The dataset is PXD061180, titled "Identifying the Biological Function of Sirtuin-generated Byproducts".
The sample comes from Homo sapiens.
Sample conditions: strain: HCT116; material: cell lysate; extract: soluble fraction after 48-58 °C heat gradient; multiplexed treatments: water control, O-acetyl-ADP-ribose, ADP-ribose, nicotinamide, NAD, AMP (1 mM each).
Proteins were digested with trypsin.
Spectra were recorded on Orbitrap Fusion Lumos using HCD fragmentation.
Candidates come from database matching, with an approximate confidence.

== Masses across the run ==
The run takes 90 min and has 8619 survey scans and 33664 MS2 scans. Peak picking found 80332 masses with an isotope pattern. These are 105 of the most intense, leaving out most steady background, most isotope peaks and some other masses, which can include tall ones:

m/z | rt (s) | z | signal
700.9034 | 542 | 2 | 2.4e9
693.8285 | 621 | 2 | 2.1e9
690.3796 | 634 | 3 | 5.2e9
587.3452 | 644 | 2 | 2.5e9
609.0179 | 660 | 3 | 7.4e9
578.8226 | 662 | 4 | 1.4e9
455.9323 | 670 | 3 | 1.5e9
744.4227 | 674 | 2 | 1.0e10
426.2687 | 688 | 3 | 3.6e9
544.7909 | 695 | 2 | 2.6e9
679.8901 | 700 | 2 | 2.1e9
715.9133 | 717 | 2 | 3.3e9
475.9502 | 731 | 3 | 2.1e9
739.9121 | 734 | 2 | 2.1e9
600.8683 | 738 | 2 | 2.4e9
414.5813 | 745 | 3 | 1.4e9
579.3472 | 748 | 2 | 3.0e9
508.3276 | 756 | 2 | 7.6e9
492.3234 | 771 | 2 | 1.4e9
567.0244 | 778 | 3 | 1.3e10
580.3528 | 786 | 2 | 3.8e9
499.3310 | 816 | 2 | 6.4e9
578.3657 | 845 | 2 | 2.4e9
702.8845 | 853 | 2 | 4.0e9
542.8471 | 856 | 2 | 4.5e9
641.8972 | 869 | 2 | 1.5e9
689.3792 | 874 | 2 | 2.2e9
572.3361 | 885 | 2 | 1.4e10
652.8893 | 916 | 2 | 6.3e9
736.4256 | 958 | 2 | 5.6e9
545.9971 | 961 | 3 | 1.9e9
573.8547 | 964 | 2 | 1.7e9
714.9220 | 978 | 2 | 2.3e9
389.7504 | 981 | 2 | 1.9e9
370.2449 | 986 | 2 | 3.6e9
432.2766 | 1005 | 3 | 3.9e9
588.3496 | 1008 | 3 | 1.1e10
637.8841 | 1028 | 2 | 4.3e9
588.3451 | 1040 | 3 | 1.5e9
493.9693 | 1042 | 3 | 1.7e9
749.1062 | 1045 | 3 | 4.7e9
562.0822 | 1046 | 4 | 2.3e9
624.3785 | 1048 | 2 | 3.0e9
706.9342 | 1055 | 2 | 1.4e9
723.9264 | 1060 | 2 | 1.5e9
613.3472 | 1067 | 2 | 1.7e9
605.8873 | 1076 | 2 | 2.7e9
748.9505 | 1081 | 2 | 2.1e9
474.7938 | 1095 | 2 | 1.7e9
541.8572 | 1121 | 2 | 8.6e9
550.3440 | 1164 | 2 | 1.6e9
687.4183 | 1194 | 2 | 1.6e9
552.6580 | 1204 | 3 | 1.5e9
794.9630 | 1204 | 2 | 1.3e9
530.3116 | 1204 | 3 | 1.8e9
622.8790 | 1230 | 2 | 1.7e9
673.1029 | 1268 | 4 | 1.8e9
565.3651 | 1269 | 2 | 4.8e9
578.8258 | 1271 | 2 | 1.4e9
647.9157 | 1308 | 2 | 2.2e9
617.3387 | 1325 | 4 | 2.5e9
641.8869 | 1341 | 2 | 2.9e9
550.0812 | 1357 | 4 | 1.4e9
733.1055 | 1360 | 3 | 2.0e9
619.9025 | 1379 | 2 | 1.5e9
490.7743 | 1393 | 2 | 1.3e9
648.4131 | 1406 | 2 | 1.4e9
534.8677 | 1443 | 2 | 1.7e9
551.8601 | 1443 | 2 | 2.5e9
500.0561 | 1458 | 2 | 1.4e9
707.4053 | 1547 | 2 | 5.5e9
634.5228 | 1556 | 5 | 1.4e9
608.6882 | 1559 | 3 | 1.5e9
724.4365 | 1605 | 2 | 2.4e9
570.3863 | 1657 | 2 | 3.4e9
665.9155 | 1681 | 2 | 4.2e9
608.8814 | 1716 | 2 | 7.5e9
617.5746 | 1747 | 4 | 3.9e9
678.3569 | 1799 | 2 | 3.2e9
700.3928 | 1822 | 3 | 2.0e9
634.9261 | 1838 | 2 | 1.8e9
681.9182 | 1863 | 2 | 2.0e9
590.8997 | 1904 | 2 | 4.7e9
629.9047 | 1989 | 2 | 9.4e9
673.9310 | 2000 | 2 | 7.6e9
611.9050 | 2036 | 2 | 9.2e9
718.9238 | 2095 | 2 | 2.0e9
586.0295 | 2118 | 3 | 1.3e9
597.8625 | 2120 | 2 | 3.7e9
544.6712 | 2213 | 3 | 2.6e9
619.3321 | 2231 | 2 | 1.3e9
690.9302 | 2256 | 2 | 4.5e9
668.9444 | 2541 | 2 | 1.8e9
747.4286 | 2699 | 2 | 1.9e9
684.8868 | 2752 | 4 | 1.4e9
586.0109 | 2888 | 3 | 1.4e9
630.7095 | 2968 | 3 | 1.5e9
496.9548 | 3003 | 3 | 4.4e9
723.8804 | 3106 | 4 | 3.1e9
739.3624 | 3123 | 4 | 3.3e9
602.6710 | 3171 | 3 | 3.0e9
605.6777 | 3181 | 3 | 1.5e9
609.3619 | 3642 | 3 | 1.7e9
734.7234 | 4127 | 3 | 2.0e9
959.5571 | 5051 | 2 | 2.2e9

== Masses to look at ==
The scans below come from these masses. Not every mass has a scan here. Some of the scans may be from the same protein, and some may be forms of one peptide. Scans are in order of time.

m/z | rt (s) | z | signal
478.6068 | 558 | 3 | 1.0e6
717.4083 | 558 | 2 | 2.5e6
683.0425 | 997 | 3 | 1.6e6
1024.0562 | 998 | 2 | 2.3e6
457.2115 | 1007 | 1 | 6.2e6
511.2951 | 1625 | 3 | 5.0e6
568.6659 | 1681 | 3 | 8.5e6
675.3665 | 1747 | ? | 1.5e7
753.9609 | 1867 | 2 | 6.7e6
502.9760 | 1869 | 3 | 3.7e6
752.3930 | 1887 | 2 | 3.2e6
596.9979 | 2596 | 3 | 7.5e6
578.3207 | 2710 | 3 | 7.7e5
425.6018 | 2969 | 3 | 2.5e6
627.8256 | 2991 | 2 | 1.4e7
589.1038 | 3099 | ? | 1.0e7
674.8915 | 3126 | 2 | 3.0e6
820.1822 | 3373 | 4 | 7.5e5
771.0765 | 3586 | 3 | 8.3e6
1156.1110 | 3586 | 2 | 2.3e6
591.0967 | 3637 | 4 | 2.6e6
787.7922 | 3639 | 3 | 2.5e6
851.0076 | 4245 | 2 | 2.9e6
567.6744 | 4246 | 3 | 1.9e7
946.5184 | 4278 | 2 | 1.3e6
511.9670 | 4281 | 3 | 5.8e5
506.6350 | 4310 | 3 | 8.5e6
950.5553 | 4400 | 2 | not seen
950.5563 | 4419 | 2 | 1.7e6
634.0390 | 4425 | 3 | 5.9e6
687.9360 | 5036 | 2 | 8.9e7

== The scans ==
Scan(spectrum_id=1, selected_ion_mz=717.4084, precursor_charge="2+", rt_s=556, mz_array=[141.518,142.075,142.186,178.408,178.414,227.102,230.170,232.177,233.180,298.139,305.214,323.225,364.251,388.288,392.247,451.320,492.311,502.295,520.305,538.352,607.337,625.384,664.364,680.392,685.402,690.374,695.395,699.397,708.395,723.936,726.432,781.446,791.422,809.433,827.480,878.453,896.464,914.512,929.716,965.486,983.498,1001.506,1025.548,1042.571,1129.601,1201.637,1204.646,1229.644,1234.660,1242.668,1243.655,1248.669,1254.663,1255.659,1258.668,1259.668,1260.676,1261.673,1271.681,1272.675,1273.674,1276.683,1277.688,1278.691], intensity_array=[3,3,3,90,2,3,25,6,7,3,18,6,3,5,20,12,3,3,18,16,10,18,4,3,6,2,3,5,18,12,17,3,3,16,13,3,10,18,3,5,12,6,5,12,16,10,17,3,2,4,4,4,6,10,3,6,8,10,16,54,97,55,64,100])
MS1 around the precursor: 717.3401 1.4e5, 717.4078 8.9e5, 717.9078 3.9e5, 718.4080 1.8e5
Marked peaks: tag ion (305.214); a1 (364.251); b1 (392.247); y1 (451.320); a2 (492.311); b2-H2O (502.295); b2 (520.305); y2 (538.352); b3 (607.337); y3 (625.384); b4-H2O (690.374); y4 (726.432); b5-H2O (791.422); b5 (809.433); y5 (827.480); b6-H2O (878.453); b6 (896.464); y6 (914.512); b7-H2O (965.486); b7 (983.498); y7-NH3 (1025.548); y7 (1042.571)
Proposed peptide: (tmtpro)-SQSTTSSK(tmtpro) [99%]
Source protein: Probable E3 ubiquitin-protein ligase HERC1 (HERC1, Q15751)

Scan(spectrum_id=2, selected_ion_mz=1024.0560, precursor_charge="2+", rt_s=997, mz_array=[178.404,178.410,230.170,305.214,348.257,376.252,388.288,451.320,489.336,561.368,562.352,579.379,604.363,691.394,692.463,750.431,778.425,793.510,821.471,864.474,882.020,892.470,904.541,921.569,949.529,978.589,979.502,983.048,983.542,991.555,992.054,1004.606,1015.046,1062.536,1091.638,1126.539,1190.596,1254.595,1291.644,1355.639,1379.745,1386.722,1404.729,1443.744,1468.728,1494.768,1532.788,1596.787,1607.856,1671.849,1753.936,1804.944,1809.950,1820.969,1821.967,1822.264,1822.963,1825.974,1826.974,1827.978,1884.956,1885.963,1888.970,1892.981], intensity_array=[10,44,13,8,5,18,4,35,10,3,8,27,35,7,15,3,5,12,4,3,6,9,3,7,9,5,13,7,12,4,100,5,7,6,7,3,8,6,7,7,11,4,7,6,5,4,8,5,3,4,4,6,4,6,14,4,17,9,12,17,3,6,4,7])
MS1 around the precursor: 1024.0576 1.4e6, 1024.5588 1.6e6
Marked peaks: tag ion (305.214); a1 (348.257); b1 (376.252); y1 (451.320); b2 (489.336); y2-H2O (561.368); y2-NH3 (562.352); y2 (579.379); b3 (604.363); b4 (691.394); y3 (692.463); a5 (750.431); b5 (778.425); y4 (793.510); a6 (864.474); b6 (892.470); y5-NH3 (904.541); y5 (921.569); b7 (979.502); parent-CH4SO++ (992.054); y6-CH4SO (1004.606); parent-H2O++ (1015.046); b8-CH4SO (1062.536); y7-CH4SO (1091.638); b8 (1126.539); b9-CH4SO (1190.596); b9 (1254.595); b10-CH4SO (1291.644); b10 (1355.639); y10-CH4SO (1379.745); b11-CH4SO (1404.729); y10 (1443.744); b11 (1468.728); y11-CH4SO (1494.768); b12-CH4SO (1532.788); b12 (1596.787); y12-CH4SO (1607.856); y12 (1671.849)
Proposed peptide: (tmtpro)-ALDSSNSM(ox)QTIQK(tmtpro) [99%]
Source protein: Keratin, type I cytoskeletal 18 (KRT18, P05783) (or a close relative)

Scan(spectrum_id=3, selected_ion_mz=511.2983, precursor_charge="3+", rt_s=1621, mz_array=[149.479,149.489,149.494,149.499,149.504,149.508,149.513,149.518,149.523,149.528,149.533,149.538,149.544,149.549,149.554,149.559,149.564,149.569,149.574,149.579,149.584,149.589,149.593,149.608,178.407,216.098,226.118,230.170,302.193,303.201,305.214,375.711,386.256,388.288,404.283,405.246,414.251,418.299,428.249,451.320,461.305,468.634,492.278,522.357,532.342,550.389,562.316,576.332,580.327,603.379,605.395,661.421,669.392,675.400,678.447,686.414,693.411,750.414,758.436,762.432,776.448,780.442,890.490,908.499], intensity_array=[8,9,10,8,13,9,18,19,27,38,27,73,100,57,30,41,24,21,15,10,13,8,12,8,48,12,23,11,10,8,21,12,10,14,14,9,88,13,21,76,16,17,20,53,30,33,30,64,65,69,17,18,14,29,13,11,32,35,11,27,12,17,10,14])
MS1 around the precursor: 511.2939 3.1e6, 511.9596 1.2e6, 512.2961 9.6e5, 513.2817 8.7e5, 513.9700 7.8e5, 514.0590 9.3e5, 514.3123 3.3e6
Marked peaks: tag ion (305.214); b1 (418.299); y1 (451.320); y2 (522.357); b2 (532.342); b3 (603.379); y3-CH4SO (605.395); y3 (669.392); b4-CH4SO (686.414); b4 (750.414)
Proposed peptide: (tmtpro)-INAM(ox)LM(ox)AK(tmtpro) [99%]
Source protein: KH homology domain-containing protein 4 (KHDC4, Q7Z7F0)

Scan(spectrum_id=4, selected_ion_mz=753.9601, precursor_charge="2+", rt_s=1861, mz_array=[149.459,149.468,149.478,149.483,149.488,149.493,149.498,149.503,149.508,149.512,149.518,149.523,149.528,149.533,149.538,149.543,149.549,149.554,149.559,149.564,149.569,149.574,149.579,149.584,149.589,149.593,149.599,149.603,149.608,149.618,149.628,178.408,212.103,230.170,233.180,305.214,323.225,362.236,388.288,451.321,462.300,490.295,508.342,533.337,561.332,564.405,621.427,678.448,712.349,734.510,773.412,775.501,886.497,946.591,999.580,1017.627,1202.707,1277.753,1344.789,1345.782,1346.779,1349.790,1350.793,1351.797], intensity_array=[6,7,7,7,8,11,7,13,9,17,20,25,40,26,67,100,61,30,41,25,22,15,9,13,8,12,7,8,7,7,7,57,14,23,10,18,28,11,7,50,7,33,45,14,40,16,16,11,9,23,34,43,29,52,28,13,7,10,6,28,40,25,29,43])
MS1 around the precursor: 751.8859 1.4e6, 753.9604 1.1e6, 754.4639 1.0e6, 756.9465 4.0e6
Marked peaks: tag ion (305.214); b1 (362.236); y1 (451.321); a2 (462.300); b2 (490.295); y2 (508.342); a3 (533.337); b3 (561.332); y3 (621.427); y4 (734.510); b5 (773.412); b6 (886.497); y6 (946.591); b7 (999.580); y7 (1017.627)
Proposed peptide: (tmtpro)-GQAPDLIGK(tmtpro) [99%]
Source protein: Probable E3 ubiquitin-protein ligase HERC1 (HERC1, Q15751)

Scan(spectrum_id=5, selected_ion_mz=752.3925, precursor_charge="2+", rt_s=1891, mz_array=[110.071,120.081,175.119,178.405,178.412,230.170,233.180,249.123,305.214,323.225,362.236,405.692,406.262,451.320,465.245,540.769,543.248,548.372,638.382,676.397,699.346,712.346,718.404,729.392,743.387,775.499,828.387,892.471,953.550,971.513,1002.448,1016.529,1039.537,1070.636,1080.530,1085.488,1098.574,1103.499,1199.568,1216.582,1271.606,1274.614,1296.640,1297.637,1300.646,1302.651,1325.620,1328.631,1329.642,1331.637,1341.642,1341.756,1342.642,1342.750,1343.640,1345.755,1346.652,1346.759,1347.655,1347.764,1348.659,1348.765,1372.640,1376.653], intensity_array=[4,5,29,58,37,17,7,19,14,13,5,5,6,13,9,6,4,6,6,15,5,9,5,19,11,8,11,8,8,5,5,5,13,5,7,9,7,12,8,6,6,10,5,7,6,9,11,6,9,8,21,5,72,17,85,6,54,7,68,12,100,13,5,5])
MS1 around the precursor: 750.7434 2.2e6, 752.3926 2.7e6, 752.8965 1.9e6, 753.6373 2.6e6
Marked peaks: immonium F (120.081); y1 (175.119); tag ion (305.214); b1 (465.245); y6 (676.397); b3 (699.346); parent-H2O++ (743.387); b4 (828.387); y8 (892.471); b6 (1002.448); y9 (1039.537); b7-H2O (1085.488); b7 (1103.499); b8 (1216.582)
Proposed peptide: (tmtpro)-C(cam)FSESSTLLR [90%]
Source protein: Zinc finger protein 672 (ZNF672, Q499Z4)

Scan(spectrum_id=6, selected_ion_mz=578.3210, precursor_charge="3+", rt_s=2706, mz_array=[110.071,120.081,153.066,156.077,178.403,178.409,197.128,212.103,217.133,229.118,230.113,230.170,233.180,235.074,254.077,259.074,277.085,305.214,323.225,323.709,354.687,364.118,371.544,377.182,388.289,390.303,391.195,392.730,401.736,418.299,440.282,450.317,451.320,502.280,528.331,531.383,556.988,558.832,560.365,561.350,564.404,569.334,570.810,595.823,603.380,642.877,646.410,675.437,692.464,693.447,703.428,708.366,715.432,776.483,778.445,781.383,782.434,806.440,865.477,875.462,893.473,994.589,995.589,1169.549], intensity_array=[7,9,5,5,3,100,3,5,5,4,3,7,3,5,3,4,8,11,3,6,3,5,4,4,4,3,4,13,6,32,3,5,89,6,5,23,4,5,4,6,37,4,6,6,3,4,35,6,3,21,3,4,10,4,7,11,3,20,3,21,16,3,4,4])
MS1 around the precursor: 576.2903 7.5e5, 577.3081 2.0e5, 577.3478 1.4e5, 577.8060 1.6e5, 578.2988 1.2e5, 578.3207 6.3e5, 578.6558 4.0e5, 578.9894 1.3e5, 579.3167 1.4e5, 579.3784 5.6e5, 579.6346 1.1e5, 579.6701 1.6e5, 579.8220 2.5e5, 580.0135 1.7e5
Marked peaks: int. LD (229.118); int. SM(ox) (235.074); int. M(ox)E-H2O (259.074); int. M(ox)E (277.085); tag ion (305.214); int. SM(ox)E (364.118); a1 (390.303); b1 (418.299); y1 (451.320); b2 (531.383); parent-CH4SO+++ (556.988); y2 (564.404); b3 (646.410); y3-H2O (675.437); y3 (693.447); y4-CH4SO (776.483); a4 (778.445); b4 (806.440); a5 (865.477); b5-H2O (875.462); b5 (893.473); b7 (1169.549)
Proposed peptide: (tmtpro)-LLDC(cam)SM(ox)EIK(tmtpro) [99%]
Source protein: Ubiquitin carboxyl-terminal hydrolase 25 (USP25, Q9UHP3)

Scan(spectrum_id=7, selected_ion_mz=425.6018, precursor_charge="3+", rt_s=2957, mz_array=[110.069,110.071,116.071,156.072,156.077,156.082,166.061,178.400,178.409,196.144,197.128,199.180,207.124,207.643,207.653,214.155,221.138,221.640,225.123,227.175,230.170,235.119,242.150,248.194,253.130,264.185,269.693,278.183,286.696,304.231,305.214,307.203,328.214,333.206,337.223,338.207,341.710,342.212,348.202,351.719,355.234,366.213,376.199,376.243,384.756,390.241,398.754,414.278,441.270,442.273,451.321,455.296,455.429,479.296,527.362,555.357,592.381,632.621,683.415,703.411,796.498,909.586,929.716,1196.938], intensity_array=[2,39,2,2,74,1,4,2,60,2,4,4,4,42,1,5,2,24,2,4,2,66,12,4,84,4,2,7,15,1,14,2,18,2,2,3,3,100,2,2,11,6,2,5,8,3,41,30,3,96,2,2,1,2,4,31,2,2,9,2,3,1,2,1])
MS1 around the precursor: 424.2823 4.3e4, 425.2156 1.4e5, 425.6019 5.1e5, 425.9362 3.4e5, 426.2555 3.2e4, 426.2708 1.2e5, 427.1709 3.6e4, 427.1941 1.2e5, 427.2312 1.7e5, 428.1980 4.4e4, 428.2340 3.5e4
Marked peaks: immonium H (110.071); y1 (156.077); int. LL-CO (199.180); int. LQ-CO (214.155); b1++ (221.640); int. LL (227.175); y2-H2O (235.119); int. LQ (242.150); y2 (253.130); b2++ (278.183); tag ion (305.214); b3-H2O++ (333.206); b3++ (342.212); y3-H2O (348.202); int. LQL (355.234); y3 (366.213); b4-NH3++ (390.241); b4++ (398.754); a1 (414.278); b1 (442.273); b5++ (455.296); y4 (479.296); a2 (527.362); b2 (555.357); y5 (592.381); b3 (683.415); y6-NH3 (703.411); b4 (796.498); b5 (909.586)
Proposed peptide: (tmtpro)-HLQLLLPH [99%]
Source protein: Probable E3 ubiquitin-protein ligase HERC1 (HERC1, Q15751)

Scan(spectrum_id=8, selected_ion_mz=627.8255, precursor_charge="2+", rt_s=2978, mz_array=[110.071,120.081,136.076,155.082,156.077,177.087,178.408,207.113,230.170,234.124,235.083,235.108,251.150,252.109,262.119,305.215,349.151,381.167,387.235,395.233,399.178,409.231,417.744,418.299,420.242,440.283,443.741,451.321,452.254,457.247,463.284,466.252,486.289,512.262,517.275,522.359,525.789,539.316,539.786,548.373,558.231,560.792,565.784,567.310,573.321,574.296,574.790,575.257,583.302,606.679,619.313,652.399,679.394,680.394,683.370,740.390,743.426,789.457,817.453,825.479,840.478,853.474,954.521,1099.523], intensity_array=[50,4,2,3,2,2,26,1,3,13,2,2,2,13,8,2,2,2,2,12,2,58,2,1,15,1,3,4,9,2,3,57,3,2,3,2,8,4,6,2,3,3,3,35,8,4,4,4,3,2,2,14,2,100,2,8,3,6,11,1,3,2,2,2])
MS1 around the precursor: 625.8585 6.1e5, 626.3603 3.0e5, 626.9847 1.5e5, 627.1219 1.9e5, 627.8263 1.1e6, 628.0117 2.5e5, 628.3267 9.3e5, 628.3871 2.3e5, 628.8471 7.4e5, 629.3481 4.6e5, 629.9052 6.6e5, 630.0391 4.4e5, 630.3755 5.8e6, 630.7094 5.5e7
Marked peaks: immonium H (110.071); immonium F (120.081); y2 (177.087); int. FS-CO (207.113); int. NF-CO (234.124); int. FS (235.108); int. LH (251.150); int. HN (252.109); int. NF (262.119); tag ion (305.215); int. NFS (349.151); int. HNF (399.178); b4++ (409.231); b1 (420.242); b5-H2O++ (457.247); b5++ (466.252); int. FLHN (512.262); a2 (539.316); b6++ (539.786); y5-NH3 (558.231); b2 (567.310); b7-H2O++ (574.296); b7-NH3++ (574.790); y5 (575.257); b7++ (583.302); parent-NH3++ (619.313); a3 (652.399); b3 (680.394); a4 (789.457); b4 (817.453)
Proposed peptide: (tmtpro)-DFLHNFSA [98%]
Source protein: Lysophospholipase D GDPD1 (GDPD1, Q8N9F7)

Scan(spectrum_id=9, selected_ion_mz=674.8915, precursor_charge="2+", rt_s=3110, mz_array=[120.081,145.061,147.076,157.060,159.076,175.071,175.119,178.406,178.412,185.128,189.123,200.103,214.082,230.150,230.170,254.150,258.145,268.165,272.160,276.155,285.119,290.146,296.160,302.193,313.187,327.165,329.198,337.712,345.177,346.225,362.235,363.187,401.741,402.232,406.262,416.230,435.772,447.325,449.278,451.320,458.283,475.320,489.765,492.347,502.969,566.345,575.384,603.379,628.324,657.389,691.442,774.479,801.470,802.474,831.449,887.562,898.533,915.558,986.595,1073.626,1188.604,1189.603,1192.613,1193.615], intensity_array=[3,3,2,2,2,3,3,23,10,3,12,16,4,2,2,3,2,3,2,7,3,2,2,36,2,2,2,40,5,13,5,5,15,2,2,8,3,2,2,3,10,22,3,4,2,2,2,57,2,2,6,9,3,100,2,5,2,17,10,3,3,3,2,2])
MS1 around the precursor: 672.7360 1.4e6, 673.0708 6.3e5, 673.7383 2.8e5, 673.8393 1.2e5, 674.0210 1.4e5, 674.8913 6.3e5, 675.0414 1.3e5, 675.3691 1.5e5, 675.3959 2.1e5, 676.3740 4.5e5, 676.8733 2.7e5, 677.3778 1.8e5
Marked peaks: int. SG (145.061); int. SS-CO (147.076); int. SS-H2O (157.060); int. AS (159.076); int. SS (175.071); int. IA (185.128); y2 (189.123); int. QA (200.103); int. IAS-H2O (254.150); y3-H2O (258.145); int. IAS (272.160); y3 (276.155); int. LQA (313.187); y4-H2O (345.177); b1 (362.235); y4 (363.187); a2 (447.325); b2 (475.320); a3 (575.384); b3 (603.379); b4-NH3 (657.389); a5 (774.479); b5 (802.474); a6 (887.562); b6-NH3 (898.533); b6 (915.558); b7 (986.595); b8 (1073.626)
Proposed peptide: (tmtpro)-GLQAQIASSGL [99%]
Source protein: Keratin, type I cytoskeletal 18 (KRT18, P05783) (or a close relative)

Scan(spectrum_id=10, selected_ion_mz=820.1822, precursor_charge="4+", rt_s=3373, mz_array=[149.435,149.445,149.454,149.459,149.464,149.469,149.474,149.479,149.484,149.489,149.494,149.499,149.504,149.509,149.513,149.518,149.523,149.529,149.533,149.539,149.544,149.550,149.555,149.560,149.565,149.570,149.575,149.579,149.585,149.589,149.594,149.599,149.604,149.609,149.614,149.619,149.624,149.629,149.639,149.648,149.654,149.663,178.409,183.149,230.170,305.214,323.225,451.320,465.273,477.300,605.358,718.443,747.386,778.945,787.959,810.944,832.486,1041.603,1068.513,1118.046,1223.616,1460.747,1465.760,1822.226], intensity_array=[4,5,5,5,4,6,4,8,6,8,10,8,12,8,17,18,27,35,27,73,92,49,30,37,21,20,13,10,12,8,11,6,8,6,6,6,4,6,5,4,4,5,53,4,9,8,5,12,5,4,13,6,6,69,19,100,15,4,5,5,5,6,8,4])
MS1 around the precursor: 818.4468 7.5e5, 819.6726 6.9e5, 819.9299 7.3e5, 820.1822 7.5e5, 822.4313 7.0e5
Marked peaks: -
Proposed peptide: unassigned

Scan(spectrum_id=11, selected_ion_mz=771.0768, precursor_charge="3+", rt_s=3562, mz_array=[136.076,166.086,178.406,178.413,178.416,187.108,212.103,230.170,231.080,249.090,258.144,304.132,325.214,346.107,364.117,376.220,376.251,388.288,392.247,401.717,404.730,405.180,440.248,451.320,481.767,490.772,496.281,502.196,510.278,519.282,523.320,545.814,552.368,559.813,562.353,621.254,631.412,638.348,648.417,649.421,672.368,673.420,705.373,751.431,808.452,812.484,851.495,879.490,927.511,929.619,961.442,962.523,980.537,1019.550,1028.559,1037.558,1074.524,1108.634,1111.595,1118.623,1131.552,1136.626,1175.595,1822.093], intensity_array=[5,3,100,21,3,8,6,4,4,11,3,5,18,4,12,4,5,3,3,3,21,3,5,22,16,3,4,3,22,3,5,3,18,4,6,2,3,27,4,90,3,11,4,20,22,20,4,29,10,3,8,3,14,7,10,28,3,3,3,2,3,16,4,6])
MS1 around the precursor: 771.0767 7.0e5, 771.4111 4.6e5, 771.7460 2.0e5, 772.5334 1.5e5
Marked peaks: immonium Y (136.076); int. M(ox)T-H2O (231.080); int. M(ox)T (249.090); int. TGV (258.144); int. GVM(ox) (304.132); y3++ (325.214); int. M(ox)TD-H2O (346.107); int. M(ox)TD (364.117); b1 (376.251); int. TGVM(ox) (405.180); y1 (451.320); b2 (523.320); y2 (552.368); y3-H2O (631.412); b3 (638.348); y3 (649.421); b4 (751.431); b5 (808.452); y4 (812.484); a6 (851.495); b6 (879.490); y5 (927.511); b7-H2O (962.523); b7 (980.537); b8-H2O (1019.550); y6 (1028.559); b8 (1037.558); a9 (1108.634); y7-CH4SO (1111.595); b9-H2O (1118.623); b9 (1136.626); y7 (1175.595)
Proposed peptide: (tmtpro)-AFDLGATGVM(ox)TDYPTK(tmtpro) [99%]
Source protein: Lysophospholipase D GDPD1 (GDPD1, Q8N9F7)

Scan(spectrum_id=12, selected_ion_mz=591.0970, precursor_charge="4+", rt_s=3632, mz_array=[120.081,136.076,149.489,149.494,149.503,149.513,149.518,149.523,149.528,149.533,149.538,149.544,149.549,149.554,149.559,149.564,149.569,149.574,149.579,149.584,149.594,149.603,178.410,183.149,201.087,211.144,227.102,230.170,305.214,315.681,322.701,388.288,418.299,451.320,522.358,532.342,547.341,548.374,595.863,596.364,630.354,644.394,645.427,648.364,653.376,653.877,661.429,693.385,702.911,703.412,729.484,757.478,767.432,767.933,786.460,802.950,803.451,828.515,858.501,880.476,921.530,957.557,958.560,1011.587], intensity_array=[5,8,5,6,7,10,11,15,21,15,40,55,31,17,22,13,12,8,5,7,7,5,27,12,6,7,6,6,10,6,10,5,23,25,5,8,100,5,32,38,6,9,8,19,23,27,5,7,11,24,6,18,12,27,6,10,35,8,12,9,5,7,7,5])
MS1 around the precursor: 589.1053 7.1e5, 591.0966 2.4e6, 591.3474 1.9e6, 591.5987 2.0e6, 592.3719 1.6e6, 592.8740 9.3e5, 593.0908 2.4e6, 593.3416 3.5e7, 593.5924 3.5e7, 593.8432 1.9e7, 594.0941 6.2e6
Marked peaks: tag ion (305.214); b1 (418.299); y1 (451.320); y2 (522.358); b2 (547.341); y8++ (595.863); y8++ iso1 (596.364); b3 (644.394); y9++ (653.376); y9++ iso1 (653.877); y10++ (702.911); a4 (729.484); b4 (757.478); y11++ (767.432); y12++ (802.950); b5 (828.515); y6 (921.530); b6 (957.557); b6 iso1 (958.560)
Proposed peptide: (tmtpro)-LEPLAEVDLRPQSSAK(tmtpro) [99%]
Source protein: Tubulin-specific chaperone cofactor E-like protein (TBCEL, Q5QJ74)

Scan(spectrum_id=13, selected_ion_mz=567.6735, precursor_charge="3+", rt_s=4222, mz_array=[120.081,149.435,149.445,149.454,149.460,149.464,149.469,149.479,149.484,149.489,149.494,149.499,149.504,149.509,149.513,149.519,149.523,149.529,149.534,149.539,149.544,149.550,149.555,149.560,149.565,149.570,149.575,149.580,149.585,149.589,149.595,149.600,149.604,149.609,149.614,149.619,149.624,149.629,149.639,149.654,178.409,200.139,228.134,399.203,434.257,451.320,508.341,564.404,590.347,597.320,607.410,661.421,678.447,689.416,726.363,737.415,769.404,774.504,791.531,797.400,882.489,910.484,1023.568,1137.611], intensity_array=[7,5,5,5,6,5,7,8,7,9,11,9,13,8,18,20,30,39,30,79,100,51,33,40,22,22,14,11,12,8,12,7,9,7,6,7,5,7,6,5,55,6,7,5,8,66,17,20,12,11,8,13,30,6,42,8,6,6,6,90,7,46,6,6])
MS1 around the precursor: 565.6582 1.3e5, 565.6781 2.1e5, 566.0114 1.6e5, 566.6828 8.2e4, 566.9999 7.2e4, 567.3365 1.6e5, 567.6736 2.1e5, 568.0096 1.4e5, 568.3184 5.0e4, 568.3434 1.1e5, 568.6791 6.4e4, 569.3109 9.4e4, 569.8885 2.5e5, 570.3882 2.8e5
Marked peaks: b1 (434.257); y1 (451.320); y2 (564.404); b2 (597.320); y3-NH3 (661.421); y3 (678.447); b3 (726.363); a4 (769.404); y4-NH3 (774.504); y4 (791.531); b4 (797.400); a5 (882.489); b5 (910.484); b6 (1023.568); b7 (1137.611)
Proposed peptide: (tmtpro)-EYEALLNIK(tmtpro) [99%]
Source protein: Keratin, type I cytoskeletal 18 (KRT18, P05783) (or a close relative)

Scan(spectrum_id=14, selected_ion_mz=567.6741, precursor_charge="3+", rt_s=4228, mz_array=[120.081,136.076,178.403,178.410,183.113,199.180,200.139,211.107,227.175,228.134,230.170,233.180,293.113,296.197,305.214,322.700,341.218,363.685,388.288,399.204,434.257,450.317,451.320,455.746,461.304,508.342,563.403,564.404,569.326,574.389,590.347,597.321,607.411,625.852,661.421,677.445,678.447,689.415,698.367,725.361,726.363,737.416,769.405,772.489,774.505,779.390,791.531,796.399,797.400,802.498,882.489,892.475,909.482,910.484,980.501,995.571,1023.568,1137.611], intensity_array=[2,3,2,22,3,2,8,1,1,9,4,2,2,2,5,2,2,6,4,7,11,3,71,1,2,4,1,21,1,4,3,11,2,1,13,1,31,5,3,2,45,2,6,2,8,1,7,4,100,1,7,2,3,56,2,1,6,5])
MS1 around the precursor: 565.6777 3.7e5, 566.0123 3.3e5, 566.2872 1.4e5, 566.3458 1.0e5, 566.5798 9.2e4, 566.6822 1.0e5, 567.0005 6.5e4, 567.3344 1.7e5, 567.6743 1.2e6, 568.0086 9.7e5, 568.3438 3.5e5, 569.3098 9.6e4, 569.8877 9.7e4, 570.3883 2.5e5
Same precursor as scan 13 and at about the same time. Shared peaks include scan 13's b4, b5, b6, b7, y1, y2, y3 and y4.
Marked peaks: immonium Y (136.076); int. LL-CO (199.180); int. LN-CO (200.139); int. LL (227.175); int. LN (228.134); int. YE (293.113); tag ion (305.214); int. LLN (341.218); b1 (434.257); y1 (451.320); y2 (564.404); a2 (569.326); b2 (597.321); y3-NH3 (661.421); y3 (678.447); a3 (698.367); b3 (726.363); a4 (769.405); y4-NH3 (774.505); b4-H2O (779.390); y4 (791.531); b4 (797.400); a5 (882.489); b5-H2O (892.475); b5 (910.484); a6 (995.571); b6 (1023.568); b7 (1137.611)
Proposed peptide: (tmtpro)-EYEALLNIK(tmtpro) [99%]
Source protein: Keratin, type I cytoskeletal 18 (KRT18, P05783) (or a close relative)

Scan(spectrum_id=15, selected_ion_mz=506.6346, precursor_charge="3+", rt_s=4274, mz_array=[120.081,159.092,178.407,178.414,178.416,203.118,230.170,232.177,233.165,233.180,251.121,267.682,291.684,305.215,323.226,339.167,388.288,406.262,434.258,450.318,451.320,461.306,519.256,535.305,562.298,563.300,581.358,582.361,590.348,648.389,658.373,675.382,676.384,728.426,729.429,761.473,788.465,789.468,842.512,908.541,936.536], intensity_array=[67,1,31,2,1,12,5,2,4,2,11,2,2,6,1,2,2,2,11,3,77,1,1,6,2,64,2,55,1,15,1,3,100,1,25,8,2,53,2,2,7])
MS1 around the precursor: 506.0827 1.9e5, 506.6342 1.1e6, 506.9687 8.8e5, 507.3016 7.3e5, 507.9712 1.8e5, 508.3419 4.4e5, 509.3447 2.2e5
Marked peaks: immonium F (120.081); y2++ (291.684); tag ion (305.215); a1 (406.262); b1 (434.258); y1 (451.320); a2 (535.305); b2 (563.300); y2 (582.361); a3 (648.389); b3-H2O (658.373); b3 (676.384); y3 (729.429); a4 (761.473); b4 (789.468); y4 (842.512); a5 (908.541); b5 (936.536)
Proposed peptide: (tmtpro)-EELLFMK(tmtpro) [99%]
Source protein: Keratin, type I cytoskeletal 18 (KRT18, P05783) (or a close relative)

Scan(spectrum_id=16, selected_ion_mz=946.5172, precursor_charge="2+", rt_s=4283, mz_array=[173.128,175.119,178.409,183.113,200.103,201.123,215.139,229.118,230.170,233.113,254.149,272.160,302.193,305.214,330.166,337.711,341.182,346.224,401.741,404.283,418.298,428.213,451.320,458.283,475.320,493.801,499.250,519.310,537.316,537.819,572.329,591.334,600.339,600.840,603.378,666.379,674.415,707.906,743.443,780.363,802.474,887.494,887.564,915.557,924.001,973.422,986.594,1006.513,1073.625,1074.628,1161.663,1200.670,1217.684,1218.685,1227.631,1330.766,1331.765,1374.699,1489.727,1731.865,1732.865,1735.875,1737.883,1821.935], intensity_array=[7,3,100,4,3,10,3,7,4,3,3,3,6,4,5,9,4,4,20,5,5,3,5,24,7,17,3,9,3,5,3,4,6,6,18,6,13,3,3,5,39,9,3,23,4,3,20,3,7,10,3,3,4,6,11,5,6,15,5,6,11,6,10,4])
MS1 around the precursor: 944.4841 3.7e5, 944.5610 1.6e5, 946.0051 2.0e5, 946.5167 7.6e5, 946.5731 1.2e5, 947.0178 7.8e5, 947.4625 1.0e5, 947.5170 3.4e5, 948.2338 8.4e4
Relative to scan 9, the neutral mass is about 543.25 Da heavier. Shared peaks include scan 9's b2, b3, b5, b6, b7 and b8.
Marked peaks: y2 (233.113); int. IAS-H2O (254.149); int. IAS (272.160); tag ion (305.214); int. TVE (330.166); b2 (475.320); b3 (603.378); b4 (674.415); b5 (802.474); a6 (887.564); b6 (915.557); b7 (986.594); b8 (1073.625); b10 (1217.684); b11 (1330.766); b11 iso1 (1331.765)
Proposed peptide: (tmtpro)-GLQAQIASSGLTVEVD [98%]
Source protein: Keratin, type I cytoskeletal 18 (KRT18, P05783) (or a close relative)

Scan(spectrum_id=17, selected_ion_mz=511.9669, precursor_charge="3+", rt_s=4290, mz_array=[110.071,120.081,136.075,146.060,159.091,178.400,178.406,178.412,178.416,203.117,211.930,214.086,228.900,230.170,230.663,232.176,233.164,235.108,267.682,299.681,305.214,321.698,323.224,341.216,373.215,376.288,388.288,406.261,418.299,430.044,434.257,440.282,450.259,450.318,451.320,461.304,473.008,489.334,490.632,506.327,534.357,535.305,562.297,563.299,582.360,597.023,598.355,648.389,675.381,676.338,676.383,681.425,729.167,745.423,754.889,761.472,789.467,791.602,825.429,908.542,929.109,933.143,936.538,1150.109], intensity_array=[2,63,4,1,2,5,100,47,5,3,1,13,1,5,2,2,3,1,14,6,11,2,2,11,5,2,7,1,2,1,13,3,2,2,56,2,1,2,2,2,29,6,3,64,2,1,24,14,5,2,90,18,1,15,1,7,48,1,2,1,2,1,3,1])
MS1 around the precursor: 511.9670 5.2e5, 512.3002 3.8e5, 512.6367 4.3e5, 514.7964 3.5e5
Compared with scan 15, the neutral mass is about 16.00 Da heavier. Shared peaks include that scan's b1, b2, b3, b4, b5 and y1. Shifted by that mass, divided by the ion's charge: that scan's y2 to 598.355, y2++ to 299.681, y3 to 745.423.
Marked peaks: immonium F (120.081); y2-CH4SO++ (267.682); y2++ (299.681); tag ion (305.214); y3-CH4SO++ (341.216); y3++ (373.215); a1 (406.261); b1 (434.257); y1 (451.320); parent-CH4SO+++ (490.632); y2-CH4SO (534.357); a2 (535.305); b2 (563.299); y2 (598.355); a3 (648.389); b3 (676.383); y3-CH4SO (681.425); y3 (745.423); a4 (761.472); b4 (789.467); a5 (908.542); b5 (936.538)
Proposed peptide: (tmtpro)-EELLFM(ox)K(tmtpro) [98%]
Source protein: Keratin, type I cytoskeletal 18 (KRT18, P05783) (or a close relative)

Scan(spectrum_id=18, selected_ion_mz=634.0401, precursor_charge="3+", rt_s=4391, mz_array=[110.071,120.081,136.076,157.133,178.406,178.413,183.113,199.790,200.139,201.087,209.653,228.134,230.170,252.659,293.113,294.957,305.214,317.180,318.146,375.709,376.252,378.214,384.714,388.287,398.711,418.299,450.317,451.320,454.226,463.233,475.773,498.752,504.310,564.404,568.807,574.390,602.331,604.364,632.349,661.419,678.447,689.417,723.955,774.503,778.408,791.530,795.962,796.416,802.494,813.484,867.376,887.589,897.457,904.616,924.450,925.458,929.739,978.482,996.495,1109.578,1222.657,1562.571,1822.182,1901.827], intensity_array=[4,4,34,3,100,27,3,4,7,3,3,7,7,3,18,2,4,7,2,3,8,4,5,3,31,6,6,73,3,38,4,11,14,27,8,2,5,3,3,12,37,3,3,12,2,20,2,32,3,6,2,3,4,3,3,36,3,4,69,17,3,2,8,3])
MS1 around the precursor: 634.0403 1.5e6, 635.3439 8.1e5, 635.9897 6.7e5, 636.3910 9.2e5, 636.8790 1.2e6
Against scan 14, this peptide measures about 199.10 Da heavier. Recurring here: scan 14's y1, y2, y3 and y4. Moved by the same mass: scan 14's b2 to 796.416 (b4 here), b3 to 925.458 (b5 here), b4 to 996.495 (b6 here), b5 to 1109.578 (b7 here), b6 to 1222.657 (b8 here).
Marked peaks: immonium Y (136.076); int. LN-CO (200.139); int. EA (201.087); int. LN (228.134); int. EY (293.113); tag ion (305.214); b1 (376.252); y1 (451.320); b2 (504.310); y2 (564.404); y3-NH3 (661.419); y3 (678.447); y4-NH3 (774.503); b4-H2O (778.408); y4 (791.530); b4 (796.416); y5-NH3 (887.589); y5 (904.616); b5 (925.458); b6-H2O (978.482); b6 (996.495); b7 (1109.578); b8 (1222.657)
Proposed peptide: (tmtpro)-AQEYEALLNIK(tmtpro) [99%]
Source protein: Keratin, type I cytoskeletal 18 (KRT18, P05783) (or a close relative)

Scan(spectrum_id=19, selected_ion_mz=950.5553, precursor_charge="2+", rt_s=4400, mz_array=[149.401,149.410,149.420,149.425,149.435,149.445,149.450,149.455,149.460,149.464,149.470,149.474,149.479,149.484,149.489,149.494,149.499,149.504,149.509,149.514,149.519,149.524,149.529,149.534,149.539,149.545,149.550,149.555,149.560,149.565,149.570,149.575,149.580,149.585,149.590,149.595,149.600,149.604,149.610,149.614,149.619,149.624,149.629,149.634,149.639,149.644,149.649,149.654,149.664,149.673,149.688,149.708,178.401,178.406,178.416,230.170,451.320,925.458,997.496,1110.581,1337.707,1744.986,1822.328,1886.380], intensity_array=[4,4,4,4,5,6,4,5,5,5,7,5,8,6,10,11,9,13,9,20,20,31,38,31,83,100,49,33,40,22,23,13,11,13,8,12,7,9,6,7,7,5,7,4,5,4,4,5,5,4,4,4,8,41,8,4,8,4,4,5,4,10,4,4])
Marked peaks: -
Proposed peptide: unidentified

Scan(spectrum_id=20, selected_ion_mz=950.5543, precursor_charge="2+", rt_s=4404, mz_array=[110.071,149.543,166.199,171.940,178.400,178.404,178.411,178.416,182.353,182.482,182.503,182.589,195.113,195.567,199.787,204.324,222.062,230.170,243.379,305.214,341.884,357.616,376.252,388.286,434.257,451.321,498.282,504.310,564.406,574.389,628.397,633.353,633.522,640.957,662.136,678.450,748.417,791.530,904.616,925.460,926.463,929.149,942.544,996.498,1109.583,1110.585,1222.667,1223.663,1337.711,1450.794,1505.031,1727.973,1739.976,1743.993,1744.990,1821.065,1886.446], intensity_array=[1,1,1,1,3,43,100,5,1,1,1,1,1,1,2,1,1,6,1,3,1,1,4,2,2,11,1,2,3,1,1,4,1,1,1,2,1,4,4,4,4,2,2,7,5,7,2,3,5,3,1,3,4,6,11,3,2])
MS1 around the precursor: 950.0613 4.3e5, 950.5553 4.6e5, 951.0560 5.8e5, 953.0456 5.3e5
Same neutral mass as scan 18, in a different charge state and at about the same time. The peaks in common include scan 18's b6, b7, b8, y1, y2, y3, y4 and y5.
Marked peaks: tag ion (305.214); b1 (376.252); y1 (451.321); b2 (504.310); y2 (564.406); b3 (633.353); y3 (678.450); y4 (791.530); y5 (904.616); b5 (925.460); b5 iso1 (926.463); b6 (996.498); b7 (1109.583); b8 (1222.667)
Proposed peptide: (tmtpro)-AQEYEALLNIK(tmtpro) [99%]
Source protein: Keratin, type I cytoskeletal 18 (KRT18, P05783) (or a close relative)

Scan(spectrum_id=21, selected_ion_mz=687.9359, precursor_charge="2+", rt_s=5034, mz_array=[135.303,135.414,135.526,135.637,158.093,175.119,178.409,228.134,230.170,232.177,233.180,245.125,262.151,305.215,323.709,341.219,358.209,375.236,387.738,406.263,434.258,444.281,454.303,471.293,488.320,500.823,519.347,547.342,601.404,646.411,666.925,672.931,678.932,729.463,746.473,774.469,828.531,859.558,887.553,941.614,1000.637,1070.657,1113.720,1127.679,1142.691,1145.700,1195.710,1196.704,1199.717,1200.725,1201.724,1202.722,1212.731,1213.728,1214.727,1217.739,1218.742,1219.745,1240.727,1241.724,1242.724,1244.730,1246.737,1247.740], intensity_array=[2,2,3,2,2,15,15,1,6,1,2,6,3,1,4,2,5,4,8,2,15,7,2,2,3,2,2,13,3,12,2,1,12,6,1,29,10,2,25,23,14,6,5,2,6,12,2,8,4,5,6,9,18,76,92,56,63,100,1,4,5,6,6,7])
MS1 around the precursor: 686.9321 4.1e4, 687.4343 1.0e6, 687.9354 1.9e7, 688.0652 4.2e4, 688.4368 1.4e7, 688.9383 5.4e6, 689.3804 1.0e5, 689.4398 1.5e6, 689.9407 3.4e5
Marked peaks: y1-NH3 (158.093); y1 (175.119); y2-NH3 (245.125); y2 (262.151); tag ion (305.215); int. IVQ (341.219); y3-NH3 (358.209); y3 (375.236); a1 (406.263); b1 (434.258); int. IVQI (454.303); y4-NH3 (471.293); y4 (488.320); a2 (519.347); b2 (547.342); y5 (601.404); b3 (646.411); parent-H2O++ (678.932); y6 (729.463); a4 (746.473); b4 (774.469); y7 (828.531); a5 (859.558); b5 (887.553); y8 (941.614); b6 (1000.637); b7 (1113.720)
Proposed peptide: (tmtpro)-EIVQIILSR [99%]
Source protein: AP-1 complex subunit sigma-3 (AP1S3, Q96PC3)

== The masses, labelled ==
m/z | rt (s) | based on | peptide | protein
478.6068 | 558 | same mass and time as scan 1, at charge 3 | (tmtpro)-SQSTTSSK(tmtpro) | HERC1
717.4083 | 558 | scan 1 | (tmtpro)-SQSTTSSK(tmtpro) | HERC1
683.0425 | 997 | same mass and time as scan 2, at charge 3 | (tmtpro)-ALDSSNSM(ox)QTIQK(tmtpro) | KRT18 (or a close relative)
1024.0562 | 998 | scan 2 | (tmtpro)-ALDSSNSM(ox)QTIQK(tmtpro) | KRT18 (or a close relative)
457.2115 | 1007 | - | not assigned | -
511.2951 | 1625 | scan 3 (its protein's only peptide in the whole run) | (tmtpro)-INAM(ox)LM(ox)AK(tmtpro) | KHDC4 (rests on one peptide)
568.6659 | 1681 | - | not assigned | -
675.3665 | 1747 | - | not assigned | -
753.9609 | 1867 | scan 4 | (tmtpro)-GQAPDLIGK(tmtpro) | HERC1
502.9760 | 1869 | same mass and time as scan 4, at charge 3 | (tmtpro)-GQAPDLIGK(tmtpro) | HERC1
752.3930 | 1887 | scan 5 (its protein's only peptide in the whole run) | (tmtpro)-C(cam)FSESSTLLR | ZNF672 (rests on one peptide)
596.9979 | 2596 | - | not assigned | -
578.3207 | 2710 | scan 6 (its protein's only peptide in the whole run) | (tmtpro)-LLDC(cam)SM(ox)EIK(tmtpro) | USP25 (rests on one peptide)
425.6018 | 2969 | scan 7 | (tmtpro)-HLQLLLPH | HERC1
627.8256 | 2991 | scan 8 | (tmtpro)-DFLHNFSA | GDPD1
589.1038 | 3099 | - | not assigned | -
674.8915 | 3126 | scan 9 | (tmtpro)-GLQAQIASSGL | KRT18 (or a close relative)
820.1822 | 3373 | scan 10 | not assigned | -
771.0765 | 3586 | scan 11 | (tmtpro)-AFDLGATGVM(ox)TDYPTK(tmtpro) | GDPD1
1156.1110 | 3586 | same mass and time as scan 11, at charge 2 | (tmtpro)-AFDLGATGVM(ox)TDYPTK(tmtpro) | GDPD1
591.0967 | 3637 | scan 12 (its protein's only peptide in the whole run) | (tmtpro)-LEPLAEVDLRPQSSAK(tmtpro) | TBCEL (rests on one peptide)
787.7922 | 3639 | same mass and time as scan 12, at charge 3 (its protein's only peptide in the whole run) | (tmtpro)-LEPLAEVDLRPQSSAK(tmtpro) | TBCEL (rests on one peptide)
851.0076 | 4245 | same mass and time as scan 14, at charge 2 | (tmtpro)-EYEALLNIK(tmtpro) | KRT18 (or a close relative)
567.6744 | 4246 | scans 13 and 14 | (tmtpro)-EYEALLNIK(tmtpro) | KRT18 (or a close relative)
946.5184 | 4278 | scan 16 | (tmtpro)-GLQAQIASSGLTVEVD | KRT18 (or a close relative)
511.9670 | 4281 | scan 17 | (tmtpro)-EELLFM(ox)K(tmtpro) | KRT18 (or a close relative)
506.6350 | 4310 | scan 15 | (tmtpro)-EELLFMK(tmtpro) | KRT18 (or a close relative)
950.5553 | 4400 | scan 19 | not assigned | -
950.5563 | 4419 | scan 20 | (tmtpro)-AQEYEALLNIK(tmtpro) | KRT18 (or a close relative)
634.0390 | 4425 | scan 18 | (tmtpro)-AQEYEALLNIK(tmtpro) | KRT18 (or a close relative)
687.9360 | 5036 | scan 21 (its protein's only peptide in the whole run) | (tmtpro)-EIVQIILSR | AP1S3 (rests on one peptide)

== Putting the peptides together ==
- Scans 1, 4 and 7: 3 peptides of Probable E3 ubiquitin-protein ligase HERC1 (HERC1, Q15751). These scans cover residues 1018-1025, 2451-2458 and 3060-3068 of its 4861 residues.
- Scans 2, 9, 13, 14, 15, 16, 17, 18 and 20: 6 peptides of Keratin, type I cytoskeletal 18 (KRT18, P05783). These scans cover residues 208-214, 223-238, 360-370 and 395-407 of its 430 residues.
- Scans 8 and 11: 2 peptides of Lysophospholipase D GDPD1 (GDPD1, Q8N9F7). These scans cover residues 289-304 and 307-314 of its 314 residues.